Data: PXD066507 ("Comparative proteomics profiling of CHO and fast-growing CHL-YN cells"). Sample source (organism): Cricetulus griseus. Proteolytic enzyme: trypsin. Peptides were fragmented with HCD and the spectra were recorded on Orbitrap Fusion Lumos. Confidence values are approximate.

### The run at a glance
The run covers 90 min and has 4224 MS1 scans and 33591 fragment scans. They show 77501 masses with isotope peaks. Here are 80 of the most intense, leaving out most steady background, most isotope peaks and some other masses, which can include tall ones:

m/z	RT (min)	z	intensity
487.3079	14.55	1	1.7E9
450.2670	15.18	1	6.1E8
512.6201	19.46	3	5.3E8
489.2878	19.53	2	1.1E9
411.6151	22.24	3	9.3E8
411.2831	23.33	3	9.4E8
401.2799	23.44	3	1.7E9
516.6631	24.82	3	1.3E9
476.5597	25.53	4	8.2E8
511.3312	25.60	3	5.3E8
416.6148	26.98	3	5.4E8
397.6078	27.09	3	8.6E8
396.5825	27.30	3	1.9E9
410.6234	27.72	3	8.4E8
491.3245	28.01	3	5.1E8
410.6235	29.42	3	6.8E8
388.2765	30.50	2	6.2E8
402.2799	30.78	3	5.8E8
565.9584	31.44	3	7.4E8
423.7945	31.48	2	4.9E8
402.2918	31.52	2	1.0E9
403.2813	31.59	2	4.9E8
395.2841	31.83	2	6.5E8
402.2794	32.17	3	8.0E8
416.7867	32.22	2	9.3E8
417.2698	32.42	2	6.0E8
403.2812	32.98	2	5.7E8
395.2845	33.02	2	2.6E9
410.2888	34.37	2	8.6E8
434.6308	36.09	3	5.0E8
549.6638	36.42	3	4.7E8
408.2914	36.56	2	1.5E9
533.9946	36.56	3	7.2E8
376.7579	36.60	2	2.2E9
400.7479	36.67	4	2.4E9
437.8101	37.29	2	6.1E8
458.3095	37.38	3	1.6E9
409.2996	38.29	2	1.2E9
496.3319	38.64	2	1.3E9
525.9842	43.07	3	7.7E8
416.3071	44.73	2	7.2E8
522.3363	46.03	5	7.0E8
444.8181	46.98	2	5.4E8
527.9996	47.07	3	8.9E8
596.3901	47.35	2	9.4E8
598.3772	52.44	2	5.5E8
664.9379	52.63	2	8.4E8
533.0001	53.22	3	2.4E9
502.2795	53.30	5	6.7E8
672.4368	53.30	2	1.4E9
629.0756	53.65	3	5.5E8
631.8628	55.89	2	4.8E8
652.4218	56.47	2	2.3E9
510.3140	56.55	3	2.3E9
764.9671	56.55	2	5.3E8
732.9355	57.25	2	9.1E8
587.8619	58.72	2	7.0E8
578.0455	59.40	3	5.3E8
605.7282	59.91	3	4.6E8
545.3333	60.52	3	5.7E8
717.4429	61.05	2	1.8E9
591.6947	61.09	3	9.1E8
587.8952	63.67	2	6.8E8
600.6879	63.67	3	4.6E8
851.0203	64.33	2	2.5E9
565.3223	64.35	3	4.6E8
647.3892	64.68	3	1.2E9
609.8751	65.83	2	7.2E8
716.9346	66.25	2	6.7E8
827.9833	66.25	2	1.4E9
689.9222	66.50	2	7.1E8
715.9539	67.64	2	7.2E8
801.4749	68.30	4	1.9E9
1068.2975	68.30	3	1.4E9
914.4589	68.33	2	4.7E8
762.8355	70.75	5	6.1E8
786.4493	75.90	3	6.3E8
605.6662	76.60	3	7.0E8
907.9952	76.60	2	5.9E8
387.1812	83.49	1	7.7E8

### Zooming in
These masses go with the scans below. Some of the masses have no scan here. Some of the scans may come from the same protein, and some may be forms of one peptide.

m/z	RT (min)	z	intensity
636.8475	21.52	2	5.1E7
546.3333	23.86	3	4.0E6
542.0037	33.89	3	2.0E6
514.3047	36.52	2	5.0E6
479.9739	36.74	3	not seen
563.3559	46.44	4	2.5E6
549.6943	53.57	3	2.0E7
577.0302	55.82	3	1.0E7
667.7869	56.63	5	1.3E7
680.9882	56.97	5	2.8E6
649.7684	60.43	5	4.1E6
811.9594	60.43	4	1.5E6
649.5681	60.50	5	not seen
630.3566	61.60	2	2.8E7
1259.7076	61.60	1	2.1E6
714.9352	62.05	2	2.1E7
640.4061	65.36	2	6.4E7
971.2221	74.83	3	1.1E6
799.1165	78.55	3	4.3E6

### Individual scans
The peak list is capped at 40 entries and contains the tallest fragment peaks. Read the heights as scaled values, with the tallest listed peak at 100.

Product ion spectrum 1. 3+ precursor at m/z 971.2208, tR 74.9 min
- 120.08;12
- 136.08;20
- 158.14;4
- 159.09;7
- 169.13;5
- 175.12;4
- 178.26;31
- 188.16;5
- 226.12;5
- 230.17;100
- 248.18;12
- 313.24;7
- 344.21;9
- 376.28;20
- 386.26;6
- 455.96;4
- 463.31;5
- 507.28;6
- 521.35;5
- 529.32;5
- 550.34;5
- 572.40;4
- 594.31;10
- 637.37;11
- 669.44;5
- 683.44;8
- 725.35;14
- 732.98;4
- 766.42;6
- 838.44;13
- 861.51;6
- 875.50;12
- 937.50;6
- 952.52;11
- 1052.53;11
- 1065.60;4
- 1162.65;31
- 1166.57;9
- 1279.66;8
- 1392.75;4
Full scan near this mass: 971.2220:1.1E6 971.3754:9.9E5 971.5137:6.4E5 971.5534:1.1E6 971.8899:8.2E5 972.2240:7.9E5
Best match: (+229.16)-NYSMIVN(+0.98)NLLK(+229.16)PISVESSSK(+229.16) 0.95
Peak assignments: imm. Y (136.08), intact tag (230.17), b1 (344.21), y1 (376.28), y2 (463.31), b2 (507.28), y3 (550.34), b3 (594.31), y4 (637.37), b4 (725.35), y5 (766.42), b5 (838.44), b11^2 (875.50), b6 (937.50), y7 (952.52), b7 (1052.53), y8 (1065.60), y9 (1162.65), b8 (1166.57), b9 (1279.66), b10 (1392.75)

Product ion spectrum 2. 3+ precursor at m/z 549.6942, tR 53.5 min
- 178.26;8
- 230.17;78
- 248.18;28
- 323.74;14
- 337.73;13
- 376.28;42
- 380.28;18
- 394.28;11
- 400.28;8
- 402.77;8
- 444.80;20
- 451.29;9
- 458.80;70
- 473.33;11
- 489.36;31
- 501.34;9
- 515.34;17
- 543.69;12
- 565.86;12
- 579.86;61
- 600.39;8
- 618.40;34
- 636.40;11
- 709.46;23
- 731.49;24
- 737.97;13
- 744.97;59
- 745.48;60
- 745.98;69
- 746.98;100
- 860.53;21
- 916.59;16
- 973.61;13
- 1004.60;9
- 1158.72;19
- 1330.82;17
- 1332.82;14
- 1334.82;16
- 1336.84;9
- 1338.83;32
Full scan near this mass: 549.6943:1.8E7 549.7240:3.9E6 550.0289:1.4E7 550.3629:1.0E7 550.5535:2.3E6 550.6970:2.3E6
Best match: (+229.16)-SK(+229.16)IEIEIK(+229.16) 0.99
Peak assignments: intact tag (230.17), b2^2 (337.73), y1 (376.28), b3^2 (394.28), b4^2 (458.80), y2 (489.36), b5^2 (515.34), precursor-18^3 (543.69), b6^2 (579.86), y3-18 (600.39), y3 (618.40), b7^2 (636.40), y4 (731.49), y5 (860.53), b4 (916.59), y6 (973.61), b6 (1158.72)

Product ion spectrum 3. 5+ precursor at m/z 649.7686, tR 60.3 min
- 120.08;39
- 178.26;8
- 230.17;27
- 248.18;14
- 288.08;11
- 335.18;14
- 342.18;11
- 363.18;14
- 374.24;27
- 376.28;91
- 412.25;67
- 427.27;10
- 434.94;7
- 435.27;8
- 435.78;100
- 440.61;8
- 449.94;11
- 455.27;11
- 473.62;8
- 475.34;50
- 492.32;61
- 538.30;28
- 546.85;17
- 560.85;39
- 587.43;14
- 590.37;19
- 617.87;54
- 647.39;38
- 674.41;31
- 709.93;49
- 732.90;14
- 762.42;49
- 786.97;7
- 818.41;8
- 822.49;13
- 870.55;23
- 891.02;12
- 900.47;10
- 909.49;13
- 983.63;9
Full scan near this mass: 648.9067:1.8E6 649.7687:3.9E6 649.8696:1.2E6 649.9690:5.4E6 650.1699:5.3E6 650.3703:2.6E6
Best match: (+229.16)-K(+229.16)PADLHNLAPGAHPPFLTFN(+0.98)GDVK(+229.16) 0.99
Peak assignments: imm. F (120.08), intact tag (230.17), internal-N(+0.98)GD (288.08), internal-PPF (342.18), internal-PGAH (363.18), b6^3 (374.24), y1 (376.28), b7^3 (412.25), b4^2 (435.78), b8^3 (449.94), internal-PPFL (455.27), b9^3 (473.62), y2 (475.34), b5^2 (492.32), b6^2 (560.85), b1 (587.43), y3 (590.37), b7^2 (617.87), y4 (647.39), b8^2 (674.41), b9^2 (709.93), y11^2 (732.90), y5 (762.42), b11^2 (786.97), b12^2 (822.49), b4 (870.55), b13^2 (891.02), y6 (909.49), b5 (983.63)

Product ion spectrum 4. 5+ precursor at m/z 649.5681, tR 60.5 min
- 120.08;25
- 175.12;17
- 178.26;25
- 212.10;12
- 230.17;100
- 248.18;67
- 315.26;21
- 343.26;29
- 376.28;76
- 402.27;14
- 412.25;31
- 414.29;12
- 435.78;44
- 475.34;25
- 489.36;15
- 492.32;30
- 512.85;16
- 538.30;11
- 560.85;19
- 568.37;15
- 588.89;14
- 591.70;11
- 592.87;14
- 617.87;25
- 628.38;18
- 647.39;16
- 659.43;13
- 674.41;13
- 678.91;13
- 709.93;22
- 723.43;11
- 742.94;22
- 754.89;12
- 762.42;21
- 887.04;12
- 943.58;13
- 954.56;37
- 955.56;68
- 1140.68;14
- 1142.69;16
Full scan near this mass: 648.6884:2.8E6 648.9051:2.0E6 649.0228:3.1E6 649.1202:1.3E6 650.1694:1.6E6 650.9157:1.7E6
Compared with scan 3, this peptide measures about 1.00 Da lighter. Recurring here: that scan's b6^2, b7^2, b7^3, b8^2, b9^2, y1, y2 and y4.
Best match: (+229.16)-K(+229.16)PADLHNLAPGAHPPFLTFNGDVK(+229.16) 0.90
Peak assignments: imm. F (120.08), intact tag (230.17), y1 (376.28), b7^3 (412.25), b4^2 (435.78), y2 (475.34), b5^2 (492.32), b6^2 (560.85), b7^2 (617.87), y4 (647.39), b8^2 (674.41), b9^2 (709.93)

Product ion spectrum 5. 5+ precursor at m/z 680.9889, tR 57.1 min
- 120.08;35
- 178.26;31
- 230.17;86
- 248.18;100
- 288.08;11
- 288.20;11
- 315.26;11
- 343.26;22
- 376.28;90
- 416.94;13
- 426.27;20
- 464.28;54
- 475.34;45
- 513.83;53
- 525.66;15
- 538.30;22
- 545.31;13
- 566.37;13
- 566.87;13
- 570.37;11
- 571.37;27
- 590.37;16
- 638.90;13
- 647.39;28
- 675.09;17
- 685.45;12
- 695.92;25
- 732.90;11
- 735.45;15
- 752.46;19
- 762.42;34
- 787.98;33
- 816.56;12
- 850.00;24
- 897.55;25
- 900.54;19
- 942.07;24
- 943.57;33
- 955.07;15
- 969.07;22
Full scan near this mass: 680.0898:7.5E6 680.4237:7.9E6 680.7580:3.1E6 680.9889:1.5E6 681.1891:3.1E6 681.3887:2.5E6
Compared with scan 3, this peptide measures about 156.10 Da heavier. The peaks in common include that scan's y1, y2, y3, y4, y5 and y11^2. Moved by the same mass, divided by the ion's charge: that scan's b4^2 to 513.83 (b5^2 here), b5^2 to 570.37 (b6^2 here), b6^2 to 638.90 (b7^2 here), b6^3 to 426.27 (b7^3 here), b7^2 to 695.92 (b8^2 here).
Best match: (+229.16)-RK(+229.16)PADLHNLAPGAHPPFLTFN(+0.98)GDVK(+229.16) 0.98
Peak assignments: imm. F (120.08), intact tag (230.17), internal-N(+0.98)GD (288.08), y1 (376.28), b7^3 (426.27), b8^3 (464.28), y2 (475.34), b5^2 (513.83), b10^3 (525.66), b6^2 (570.37), y3 (590.37), b7^2 (638.90), y4 (647.39), b8^2 (695.92), y11^2 (732.90), b9^2 (752.46), y5 (762.42), b10^2 (787.98), b13^2 (900.54), b14^2 (969.07)

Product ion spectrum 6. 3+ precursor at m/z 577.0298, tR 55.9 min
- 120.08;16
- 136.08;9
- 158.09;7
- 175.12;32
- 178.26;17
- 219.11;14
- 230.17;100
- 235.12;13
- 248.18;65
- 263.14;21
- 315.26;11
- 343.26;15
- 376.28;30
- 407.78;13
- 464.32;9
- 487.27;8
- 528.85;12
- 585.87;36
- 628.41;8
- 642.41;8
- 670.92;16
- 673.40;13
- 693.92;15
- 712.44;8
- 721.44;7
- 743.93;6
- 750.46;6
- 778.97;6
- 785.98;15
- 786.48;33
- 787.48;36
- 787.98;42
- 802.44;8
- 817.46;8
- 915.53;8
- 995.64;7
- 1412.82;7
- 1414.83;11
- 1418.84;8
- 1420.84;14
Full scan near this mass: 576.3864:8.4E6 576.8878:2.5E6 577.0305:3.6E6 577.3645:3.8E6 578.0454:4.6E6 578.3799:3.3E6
Best match: (+229.16)-INK(+229.16)IENIGTLR 0.99
Peak assignments: y1-17 (158.09), y1 (175.12), intact tag (230.17), a1 (315.26), b1 (343.26), b3^2 (407.78), b4^2 (464.32), b5^2 (528.85), b6^2 (585.87), b7^2 (642.41), b8^2 (670.92), y6 (673.40), y10^2 (693.92), b9-18^2 (712.44), b9^2 (721.44), y7 (802.44), y8 (915.53)

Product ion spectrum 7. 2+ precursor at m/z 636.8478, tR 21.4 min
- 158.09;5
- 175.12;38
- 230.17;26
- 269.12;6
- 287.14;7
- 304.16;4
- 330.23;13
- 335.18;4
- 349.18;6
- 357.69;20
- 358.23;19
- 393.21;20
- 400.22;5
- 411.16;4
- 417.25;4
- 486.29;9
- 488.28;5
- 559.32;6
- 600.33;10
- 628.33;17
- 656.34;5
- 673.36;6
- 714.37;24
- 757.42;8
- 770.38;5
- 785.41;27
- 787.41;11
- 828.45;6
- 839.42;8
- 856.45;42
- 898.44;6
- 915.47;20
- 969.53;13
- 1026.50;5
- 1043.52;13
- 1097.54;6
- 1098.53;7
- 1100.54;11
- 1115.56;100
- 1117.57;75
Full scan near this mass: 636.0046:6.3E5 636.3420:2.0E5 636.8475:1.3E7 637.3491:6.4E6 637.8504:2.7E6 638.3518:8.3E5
Best match: (+229.16)-QQNNAALER 0.99
Peak assignments: y1-17 (158.09), y1 (175.12), intact tag (230.17), y2-17 (287.14), y2 (304.16), a1 (330.23), b1 (358.23), y3-17 (400.22), y3 (417.25), b2 (486.29), y4 (488.28), y5 (559.32), b3 (600.33), precursor-17^2 (628.33), y6-17 (656.34), y6 (673.36), b4 (714.37), a5 (757.42), y7-17 (770.38), b5 (785.41), y7 (787.41), a6 (828.45), b6-17 (839.42), b6 (856.45), y8-17 (898.44), y8 (915.47), b7 (969.53)

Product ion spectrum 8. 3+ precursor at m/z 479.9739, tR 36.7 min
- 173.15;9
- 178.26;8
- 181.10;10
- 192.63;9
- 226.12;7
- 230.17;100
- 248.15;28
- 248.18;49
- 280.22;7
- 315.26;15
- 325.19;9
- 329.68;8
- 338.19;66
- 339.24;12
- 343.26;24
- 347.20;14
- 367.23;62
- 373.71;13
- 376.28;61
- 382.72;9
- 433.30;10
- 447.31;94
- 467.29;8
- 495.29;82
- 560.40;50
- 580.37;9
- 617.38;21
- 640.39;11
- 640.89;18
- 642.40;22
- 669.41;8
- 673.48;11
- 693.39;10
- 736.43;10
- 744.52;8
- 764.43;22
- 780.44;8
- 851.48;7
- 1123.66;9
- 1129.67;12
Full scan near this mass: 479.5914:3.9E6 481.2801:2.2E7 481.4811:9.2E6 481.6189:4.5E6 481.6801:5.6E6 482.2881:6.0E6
Best match: (+229.16)-HQPTAIIAK(+229.16) selected as M+1 0.90
Peak assignments: internal-QP (226.12), intact tag (230.17), b2^2 (248.15), b4-18^2 (338.19), a1 (339.24), b4^2 (347.20), b1 (367.23), b5-18^2 (373.71), y1 (376.28), b5^2 (382.72), y2 (447.31), a2 (467.29), b2 (495.29), y3 (560.40), y4 (673.48), b4 (693.39), a5 (736.43), y5 (744.52), b5 (764.43)

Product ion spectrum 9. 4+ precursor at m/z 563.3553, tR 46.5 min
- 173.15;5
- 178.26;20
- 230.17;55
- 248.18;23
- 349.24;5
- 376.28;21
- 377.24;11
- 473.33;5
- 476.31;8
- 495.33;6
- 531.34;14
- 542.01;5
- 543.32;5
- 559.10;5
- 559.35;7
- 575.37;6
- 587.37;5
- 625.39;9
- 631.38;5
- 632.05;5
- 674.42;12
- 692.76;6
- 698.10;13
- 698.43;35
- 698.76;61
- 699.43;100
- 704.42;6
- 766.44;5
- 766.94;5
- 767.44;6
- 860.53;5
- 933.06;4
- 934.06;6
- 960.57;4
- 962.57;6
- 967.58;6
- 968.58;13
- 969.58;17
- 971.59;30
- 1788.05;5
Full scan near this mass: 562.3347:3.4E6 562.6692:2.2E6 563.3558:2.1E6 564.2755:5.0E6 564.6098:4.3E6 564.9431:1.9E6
Best match: (+229.16)-FVVEK(+229.16)AEQQK(+229.16)K(+229.16) 0.99
Peak assignments: intact tag (230.17), a1 (349.24), y1 (376.28), b1 (377.24), b2 (476.31), y4^2 (495.33), b5^2 (531.34), precursor-17^4 (559.10), y8^3 (559.35), b3 (575.37), y10^3 (625.39), b7^2 (631.38), b4 (704.42)

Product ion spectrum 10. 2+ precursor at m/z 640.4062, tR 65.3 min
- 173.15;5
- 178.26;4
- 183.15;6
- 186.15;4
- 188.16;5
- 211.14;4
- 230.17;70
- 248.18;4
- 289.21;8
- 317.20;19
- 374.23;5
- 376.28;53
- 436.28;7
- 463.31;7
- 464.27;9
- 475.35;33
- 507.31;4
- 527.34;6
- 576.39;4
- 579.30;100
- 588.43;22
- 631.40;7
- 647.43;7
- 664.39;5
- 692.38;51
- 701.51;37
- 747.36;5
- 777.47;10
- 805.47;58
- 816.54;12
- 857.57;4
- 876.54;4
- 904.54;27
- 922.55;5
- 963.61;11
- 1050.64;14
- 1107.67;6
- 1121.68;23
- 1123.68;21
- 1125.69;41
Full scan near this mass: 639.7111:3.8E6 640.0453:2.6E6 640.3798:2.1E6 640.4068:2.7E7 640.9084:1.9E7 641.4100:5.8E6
Best match: (+229.16)-SFDLLVK(+229.16) 0.99
Peak assignments: intact tag (230.17), a1 (289.21), b1 (317.20), y1 (376.28), a2 (436.28), b2 (464.27), y2 (475.35), b3 (579.30), y3 (588.43), precursor-18^2 (631.40), a4 (664.39), b4 (692.38), y4 (701.51), a5 (777.47), b5 (805.47), y5 (816.54), a6 (876.54), b6 (904.54), y6 (963.61)
Looks chimeric with: (+229.16)-GSPM(+15.99)EISLPIALSK(+229.16), charge 3, m/z 639.71; its peaks: b2 (374.23), y2 (463.31), y3 (576.39), y4 (647.43), b5 (747.36), y6 (857.57)

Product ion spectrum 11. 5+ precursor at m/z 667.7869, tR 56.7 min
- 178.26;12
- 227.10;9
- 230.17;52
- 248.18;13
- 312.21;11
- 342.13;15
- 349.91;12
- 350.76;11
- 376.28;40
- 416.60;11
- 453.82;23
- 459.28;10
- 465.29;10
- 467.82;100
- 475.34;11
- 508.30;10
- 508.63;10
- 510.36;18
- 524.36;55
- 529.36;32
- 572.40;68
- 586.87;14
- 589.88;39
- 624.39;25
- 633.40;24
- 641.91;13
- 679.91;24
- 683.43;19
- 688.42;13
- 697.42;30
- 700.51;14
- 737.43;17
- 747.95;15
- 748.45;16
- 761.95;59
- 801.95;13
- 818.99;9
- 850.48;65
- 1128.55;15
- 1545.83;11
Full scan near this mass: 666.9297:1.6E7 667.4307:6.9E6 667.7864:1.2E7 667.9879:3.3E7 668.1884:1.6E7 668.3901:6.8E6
Best match: (+229.16)-IK(+229.16)PHLMSQELPEDWDK(+229.16)QPVK(+229.16) 0.99
Peak assignments: internal-PE (227.10), intact tag (230.17), b4^3 (312.21), internal-PED (342.13), b5^3 (349.91), b2^2 (350.76), y1 (376.28), b8^3 (465.29), b4^2 (467.82), y2 (475.34), b9^3 (508.30), b9^3 M+1 (508.63), b5^2 (524.36), y5^2 (529.36), y3 (572.40), y6^2 (586.87), b6^2 (589.88), b7-18^2 (624.39), b7^2 (633.40), y7^2 (679.91), y4-17 (683.43), b8-18^2 (688.42), b8^2 (697.42), b2 (700.51), y8^2 (737.43), b9^2 (761.95), y9^2 (801.95), y10^2 (850.48)

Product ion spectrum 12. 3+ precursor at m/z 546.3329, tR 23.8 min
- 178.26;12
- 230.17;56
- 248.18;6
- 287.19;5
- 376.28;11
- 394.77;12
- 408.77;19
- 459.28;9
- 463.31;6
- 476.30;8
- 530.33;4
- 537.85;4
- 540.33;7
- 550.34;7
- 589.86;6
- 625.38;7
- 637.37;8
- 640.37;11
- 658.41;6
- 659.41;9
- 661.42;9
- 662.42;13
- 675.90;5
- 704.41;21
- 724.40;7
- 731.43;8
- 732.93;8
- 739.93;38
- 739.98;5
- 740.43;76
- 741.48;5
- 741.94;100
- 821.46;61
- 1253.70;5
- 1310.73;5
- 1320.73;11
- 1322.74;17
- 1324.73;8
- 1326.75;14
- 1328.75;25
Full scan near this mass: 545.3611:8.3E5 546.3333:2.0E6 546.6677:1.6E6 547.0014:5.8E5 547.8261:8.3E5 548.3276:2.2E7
Best match: (+229.16)-GTAK(+229.16)PSSSSK(+229.16) 0.99
Peak assignments: intact tag (230.17), b1 (287.19), y1 (376.28), b4^2 (408.77), b3 (459.28), y2 (463.31), precursor-18^3 (540.33), y3 (550.34), y7^2 (589.86), y8^2 (625.38), y4 (637.37), y9^2 (675.90), y5 (724.40), y6 (821.46)

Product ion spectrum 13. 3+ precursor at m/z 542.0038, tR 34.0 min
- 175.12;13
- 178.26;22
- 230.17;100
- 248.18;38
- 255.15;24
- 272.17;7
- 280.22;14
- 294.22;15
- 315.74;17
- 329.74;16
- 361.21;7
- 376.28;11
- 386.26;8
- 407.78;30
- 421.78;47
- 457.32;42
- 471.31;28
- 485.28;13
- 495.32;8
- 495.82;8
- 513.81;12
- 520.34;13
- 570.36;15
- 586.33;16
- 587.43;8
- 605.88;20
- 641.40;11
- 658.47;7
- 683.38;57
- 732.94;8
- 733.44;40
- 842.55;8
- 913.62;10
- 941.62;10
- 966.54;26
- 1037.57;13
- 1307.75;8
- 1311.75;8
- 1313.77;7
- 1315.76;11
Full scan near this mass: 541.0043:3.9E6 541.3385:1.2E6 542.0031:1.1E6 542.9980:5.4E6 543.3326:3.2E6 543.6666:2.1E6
Best match: (+229.16)-K(+229.16)APSVPTAAAPR 0.99
Peak assignments: y1 (175.12), intact tag (230.17), y2-17 (255.15), y2 (272.17), b1^2 (294.22), b2^2 (329.74), b4^2 (421.78), b5^2 (471.31), y5 (485.28), b7^2 (570.36), y6 (586.33), b1 (587.43), b8^2 (605.88), b9^2 (641.40), b2 (658.47), y7 (683.38), b4 (842.55), a5 (913.62), b5 (941.62), y10 (966.54), y11 (1037.57)

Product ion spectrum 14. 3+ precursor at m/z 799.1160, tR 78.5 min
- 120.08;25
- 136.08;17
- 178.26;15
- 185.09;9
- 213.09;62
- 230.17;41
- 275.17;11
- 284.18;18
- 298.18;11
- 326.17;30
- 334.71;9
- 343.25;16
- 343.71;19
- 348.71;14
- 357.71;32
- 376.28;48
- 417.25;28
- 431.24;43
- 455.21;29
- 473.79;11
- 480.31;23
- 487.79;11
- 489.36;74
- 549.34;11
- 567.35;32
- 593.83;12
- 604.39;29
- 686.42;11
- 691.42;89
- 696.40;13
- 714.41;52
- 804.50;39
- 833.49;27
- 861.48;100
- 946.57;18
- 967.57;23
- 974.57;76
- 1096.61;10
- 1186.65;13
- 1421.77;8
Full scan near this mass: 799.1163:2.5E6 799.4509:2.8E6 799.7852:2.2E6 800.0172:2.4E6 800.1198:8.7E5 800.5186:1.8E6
Best match: (+229.16)-IHSFFIPDIEYLSDLK(+229.16) 0.99
Peak assignments: imm. F (120.08), imm. Y (136.08), internal-PD-28 (185.09), internal-PD (213.09), intact tag (230.17), b3-18^2 (275.17), b3^2 (284.18), internal-IPD (326.17), b1 (343.25), b4-18^2 (348.71), b4^2 (357.71), y1 (376.28), b5^2 (431.24), internal-PDIE (455.21), b2 (480.31), b6^2 (487.79), y2 (489.36), b3-18 (549.34), b3 (567.35), b8^2 (593.83), y3 (604.39), a4 (686.42), y4 (691.42), b4-18 (696.40), b4 (714.41), y5 (804.50), a5 (833.49), b5 (861.48), a6 (946.57), y6 (967.57), b6 (974.57), y7 (1096.61), b8 (1186.65), y10 (1421.77)

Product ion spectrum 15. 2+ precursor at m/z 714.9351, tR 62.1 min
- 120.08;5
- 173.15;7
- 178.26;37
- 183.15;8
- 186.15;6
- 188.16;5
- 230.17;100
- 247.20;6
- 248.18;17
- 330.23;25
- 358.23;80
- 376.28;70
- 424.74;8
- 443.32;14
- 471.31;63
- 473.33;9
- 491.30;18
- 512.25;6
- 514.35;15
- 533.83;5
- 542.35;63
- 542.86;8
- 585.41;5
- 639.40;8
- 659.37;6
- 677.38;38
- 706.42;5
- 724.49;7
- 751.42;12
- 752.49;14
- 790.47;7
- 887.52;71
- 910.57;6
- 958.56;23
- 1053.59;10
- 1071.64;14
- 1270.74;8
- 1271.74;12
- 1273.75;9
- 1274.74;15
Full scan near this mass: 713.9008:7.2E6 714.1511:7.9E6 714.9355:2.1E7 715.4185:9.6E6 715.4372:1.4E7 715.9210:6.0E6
Best match: (+229.16)-QLAPIWDK(+229.16) 0.99
Peak assignments: intact tag (230.17), a1 (330.23), b1 (358.23), y1 (376.28), a2 (443.32), b2 (471.31), y2 (491.30), internal-PIWD (512.25), a3 (514.35), b3 (542.35), b4 (639.40), y3-18 (659.37), y3 (677.38), precursor-17^2 (706.42), a5 (724.49), b5 (752.49), y4 (790.47), y5 (887.52), y6 (958.56), b7 (1053.59), y7 (1071.64)

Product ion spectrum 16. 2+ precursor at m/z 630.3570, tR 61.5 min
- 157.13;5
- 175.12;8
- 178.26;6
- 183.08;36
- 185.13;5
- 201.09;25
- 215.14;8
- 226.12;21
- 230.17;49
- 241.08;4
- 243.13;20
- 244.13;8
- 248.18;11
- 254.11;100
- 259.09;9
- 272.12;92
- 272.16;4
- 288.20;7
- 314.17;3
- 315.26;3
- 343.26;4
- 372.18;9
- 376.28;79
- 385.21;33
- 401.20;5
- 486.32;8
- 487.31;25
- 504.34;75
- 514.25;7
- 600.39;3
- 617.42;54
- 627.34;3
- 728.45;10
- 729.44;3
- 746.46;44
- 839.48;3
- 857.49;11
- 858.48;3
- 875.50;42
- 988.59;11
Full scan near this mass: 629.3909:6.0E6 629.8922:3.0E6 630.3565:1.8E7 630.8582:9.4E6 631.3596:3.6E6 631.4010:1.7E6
Best match: (+42.01)-ASALEELQK(+229.16) 0.99
Peak assignments: internal-AL-28 (157.13), b2-18 (183.08), internal-AL (185.13), b2 (201.09), internal-LE-28 (215.14), intact tag (230.17), internal-EE-18 (241.08), internal-LE (243.13), a3 (244.13), b3-18 (254.11), internal-EE (259.09), b3 (272.12), internal-SAL (272.16), internal-ALE (314.17), internal-LEE (372.18), y1 (376.28), b4 (385.21), internal-SALE (401.20), y2-18 (486.32), y2-17 (487.31), y2 (504.34), b5 (514.25), y3-17 (600.39), y3 (617.42), y4-18 (728.45), y4-17 (729.44), y4 (746.46), y5-18 (857.49), y5-17 (858.48), y5 (875.50), y6 (988.59)

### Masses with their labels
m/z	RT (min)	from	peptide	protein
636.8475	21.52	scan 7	(+229.16)-QQNNAALER	Clic5
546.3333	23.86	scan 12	(+229.16)-GTAK(+229.16)PSSSSK(+229.16)	Ppp2r5d
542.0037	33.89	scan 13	(+229.16)-K(+229.16)APSVPTAAAPR	Cytoplasmic 60S subunit biogenesis factor ZNF622 (A0A061IK39)
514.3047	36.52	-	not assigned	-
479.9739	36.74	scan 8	(+229.16)-HQPTAIIAK(+229.16) selected as M+1	Tkt
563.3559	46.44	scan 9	(+229.16)-FVVEK(+229.16)AEQQK(+229.16)K(+229.16)	Phb
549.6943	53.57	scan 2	(+229.16)-SK(+229.16)IEIEIK(+229.16)	Cacybp
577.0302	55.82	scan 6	(+229.16)-INK(+229.16)IENIGTLR	Ppp1r7
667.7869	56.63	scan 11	(+229.16)-IK(+229.16)PHLMSQELPEDWDK(+229.16)QPVK(+229.16)	P4HB
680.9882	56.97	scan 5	(+229.16)-RK(+229.16)PADLHNLAPGAHPPFLTFN(+0.98)GDVK(+229.16)	Clic5
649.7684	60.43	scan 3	(+229.16)-K(+229.16)PADLHNLAPGAHPPFLTFN(+0.98)GDVK(+229.16)	Clic5
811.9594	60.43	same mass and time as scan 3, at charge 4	(+229.16)-K(+229.16)PADLHNLAPGAHPPFLTFN(+0.98)GDVK(+229.16)	Clic5
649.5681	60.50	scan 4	(+229.16)-K(+229.16)PADLHNLAPGAHPPFLTFNGDVK(+229.16)	Clic5
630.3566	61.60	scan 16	(+42.01)-ASALEELQK(+229.16)	Cacybp
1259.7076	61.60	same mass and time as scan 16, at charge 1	(+42.01)-ASALEELQK(+229.16)	Cacybp
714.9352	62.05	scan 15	(+229.16)-QLAPIWDK(+229.16)	P4HB
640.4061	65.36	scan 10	(+229.16)-SFDLLVK(+229.16)	Cacybp
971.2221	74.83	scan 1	(+229.16)-NYSMIVN(+0.98)NLLK(+229.16)PISVESSSK(+229.16)	Cacybp
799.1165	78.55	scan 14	(+229.16)-IHSFFIPDIEYLSDLK(+229.16)	Cytoplasmic 60S subunit biogenesis factor ZNF622 (A0A061IK39)

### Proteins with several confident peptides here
- Scans 1, 2, 10 and 16: 4 peptides of Calcyclin-binding protein (Cacybp, A0A8C2MRA1). These scans cover residues 2-10, 36-43, 113-119 and 125-144 of its 229 residues.
- Scans 3, 4, 5 and 7: 3 peptides of Chloride intracellular channel protein (Clic5, A0A9J7EVA9). These scans cover residues 211-235 and 284-292 of its 404 residues.
- Scans 11 and 15: 2 peptides of Protein disulfide-isomerase (P4HB, Q8R4U2). These scans cover residues 353-372 and 404-411 of its 509 residues.
- Scans 13 and 14: 2 peptides of Cytoplasmic 60S subunit biogenesis factor ZNF622 (H671_2g5611, A0A061IK39). These scans cover residues 148-159 and 275-290 of its 519 residues.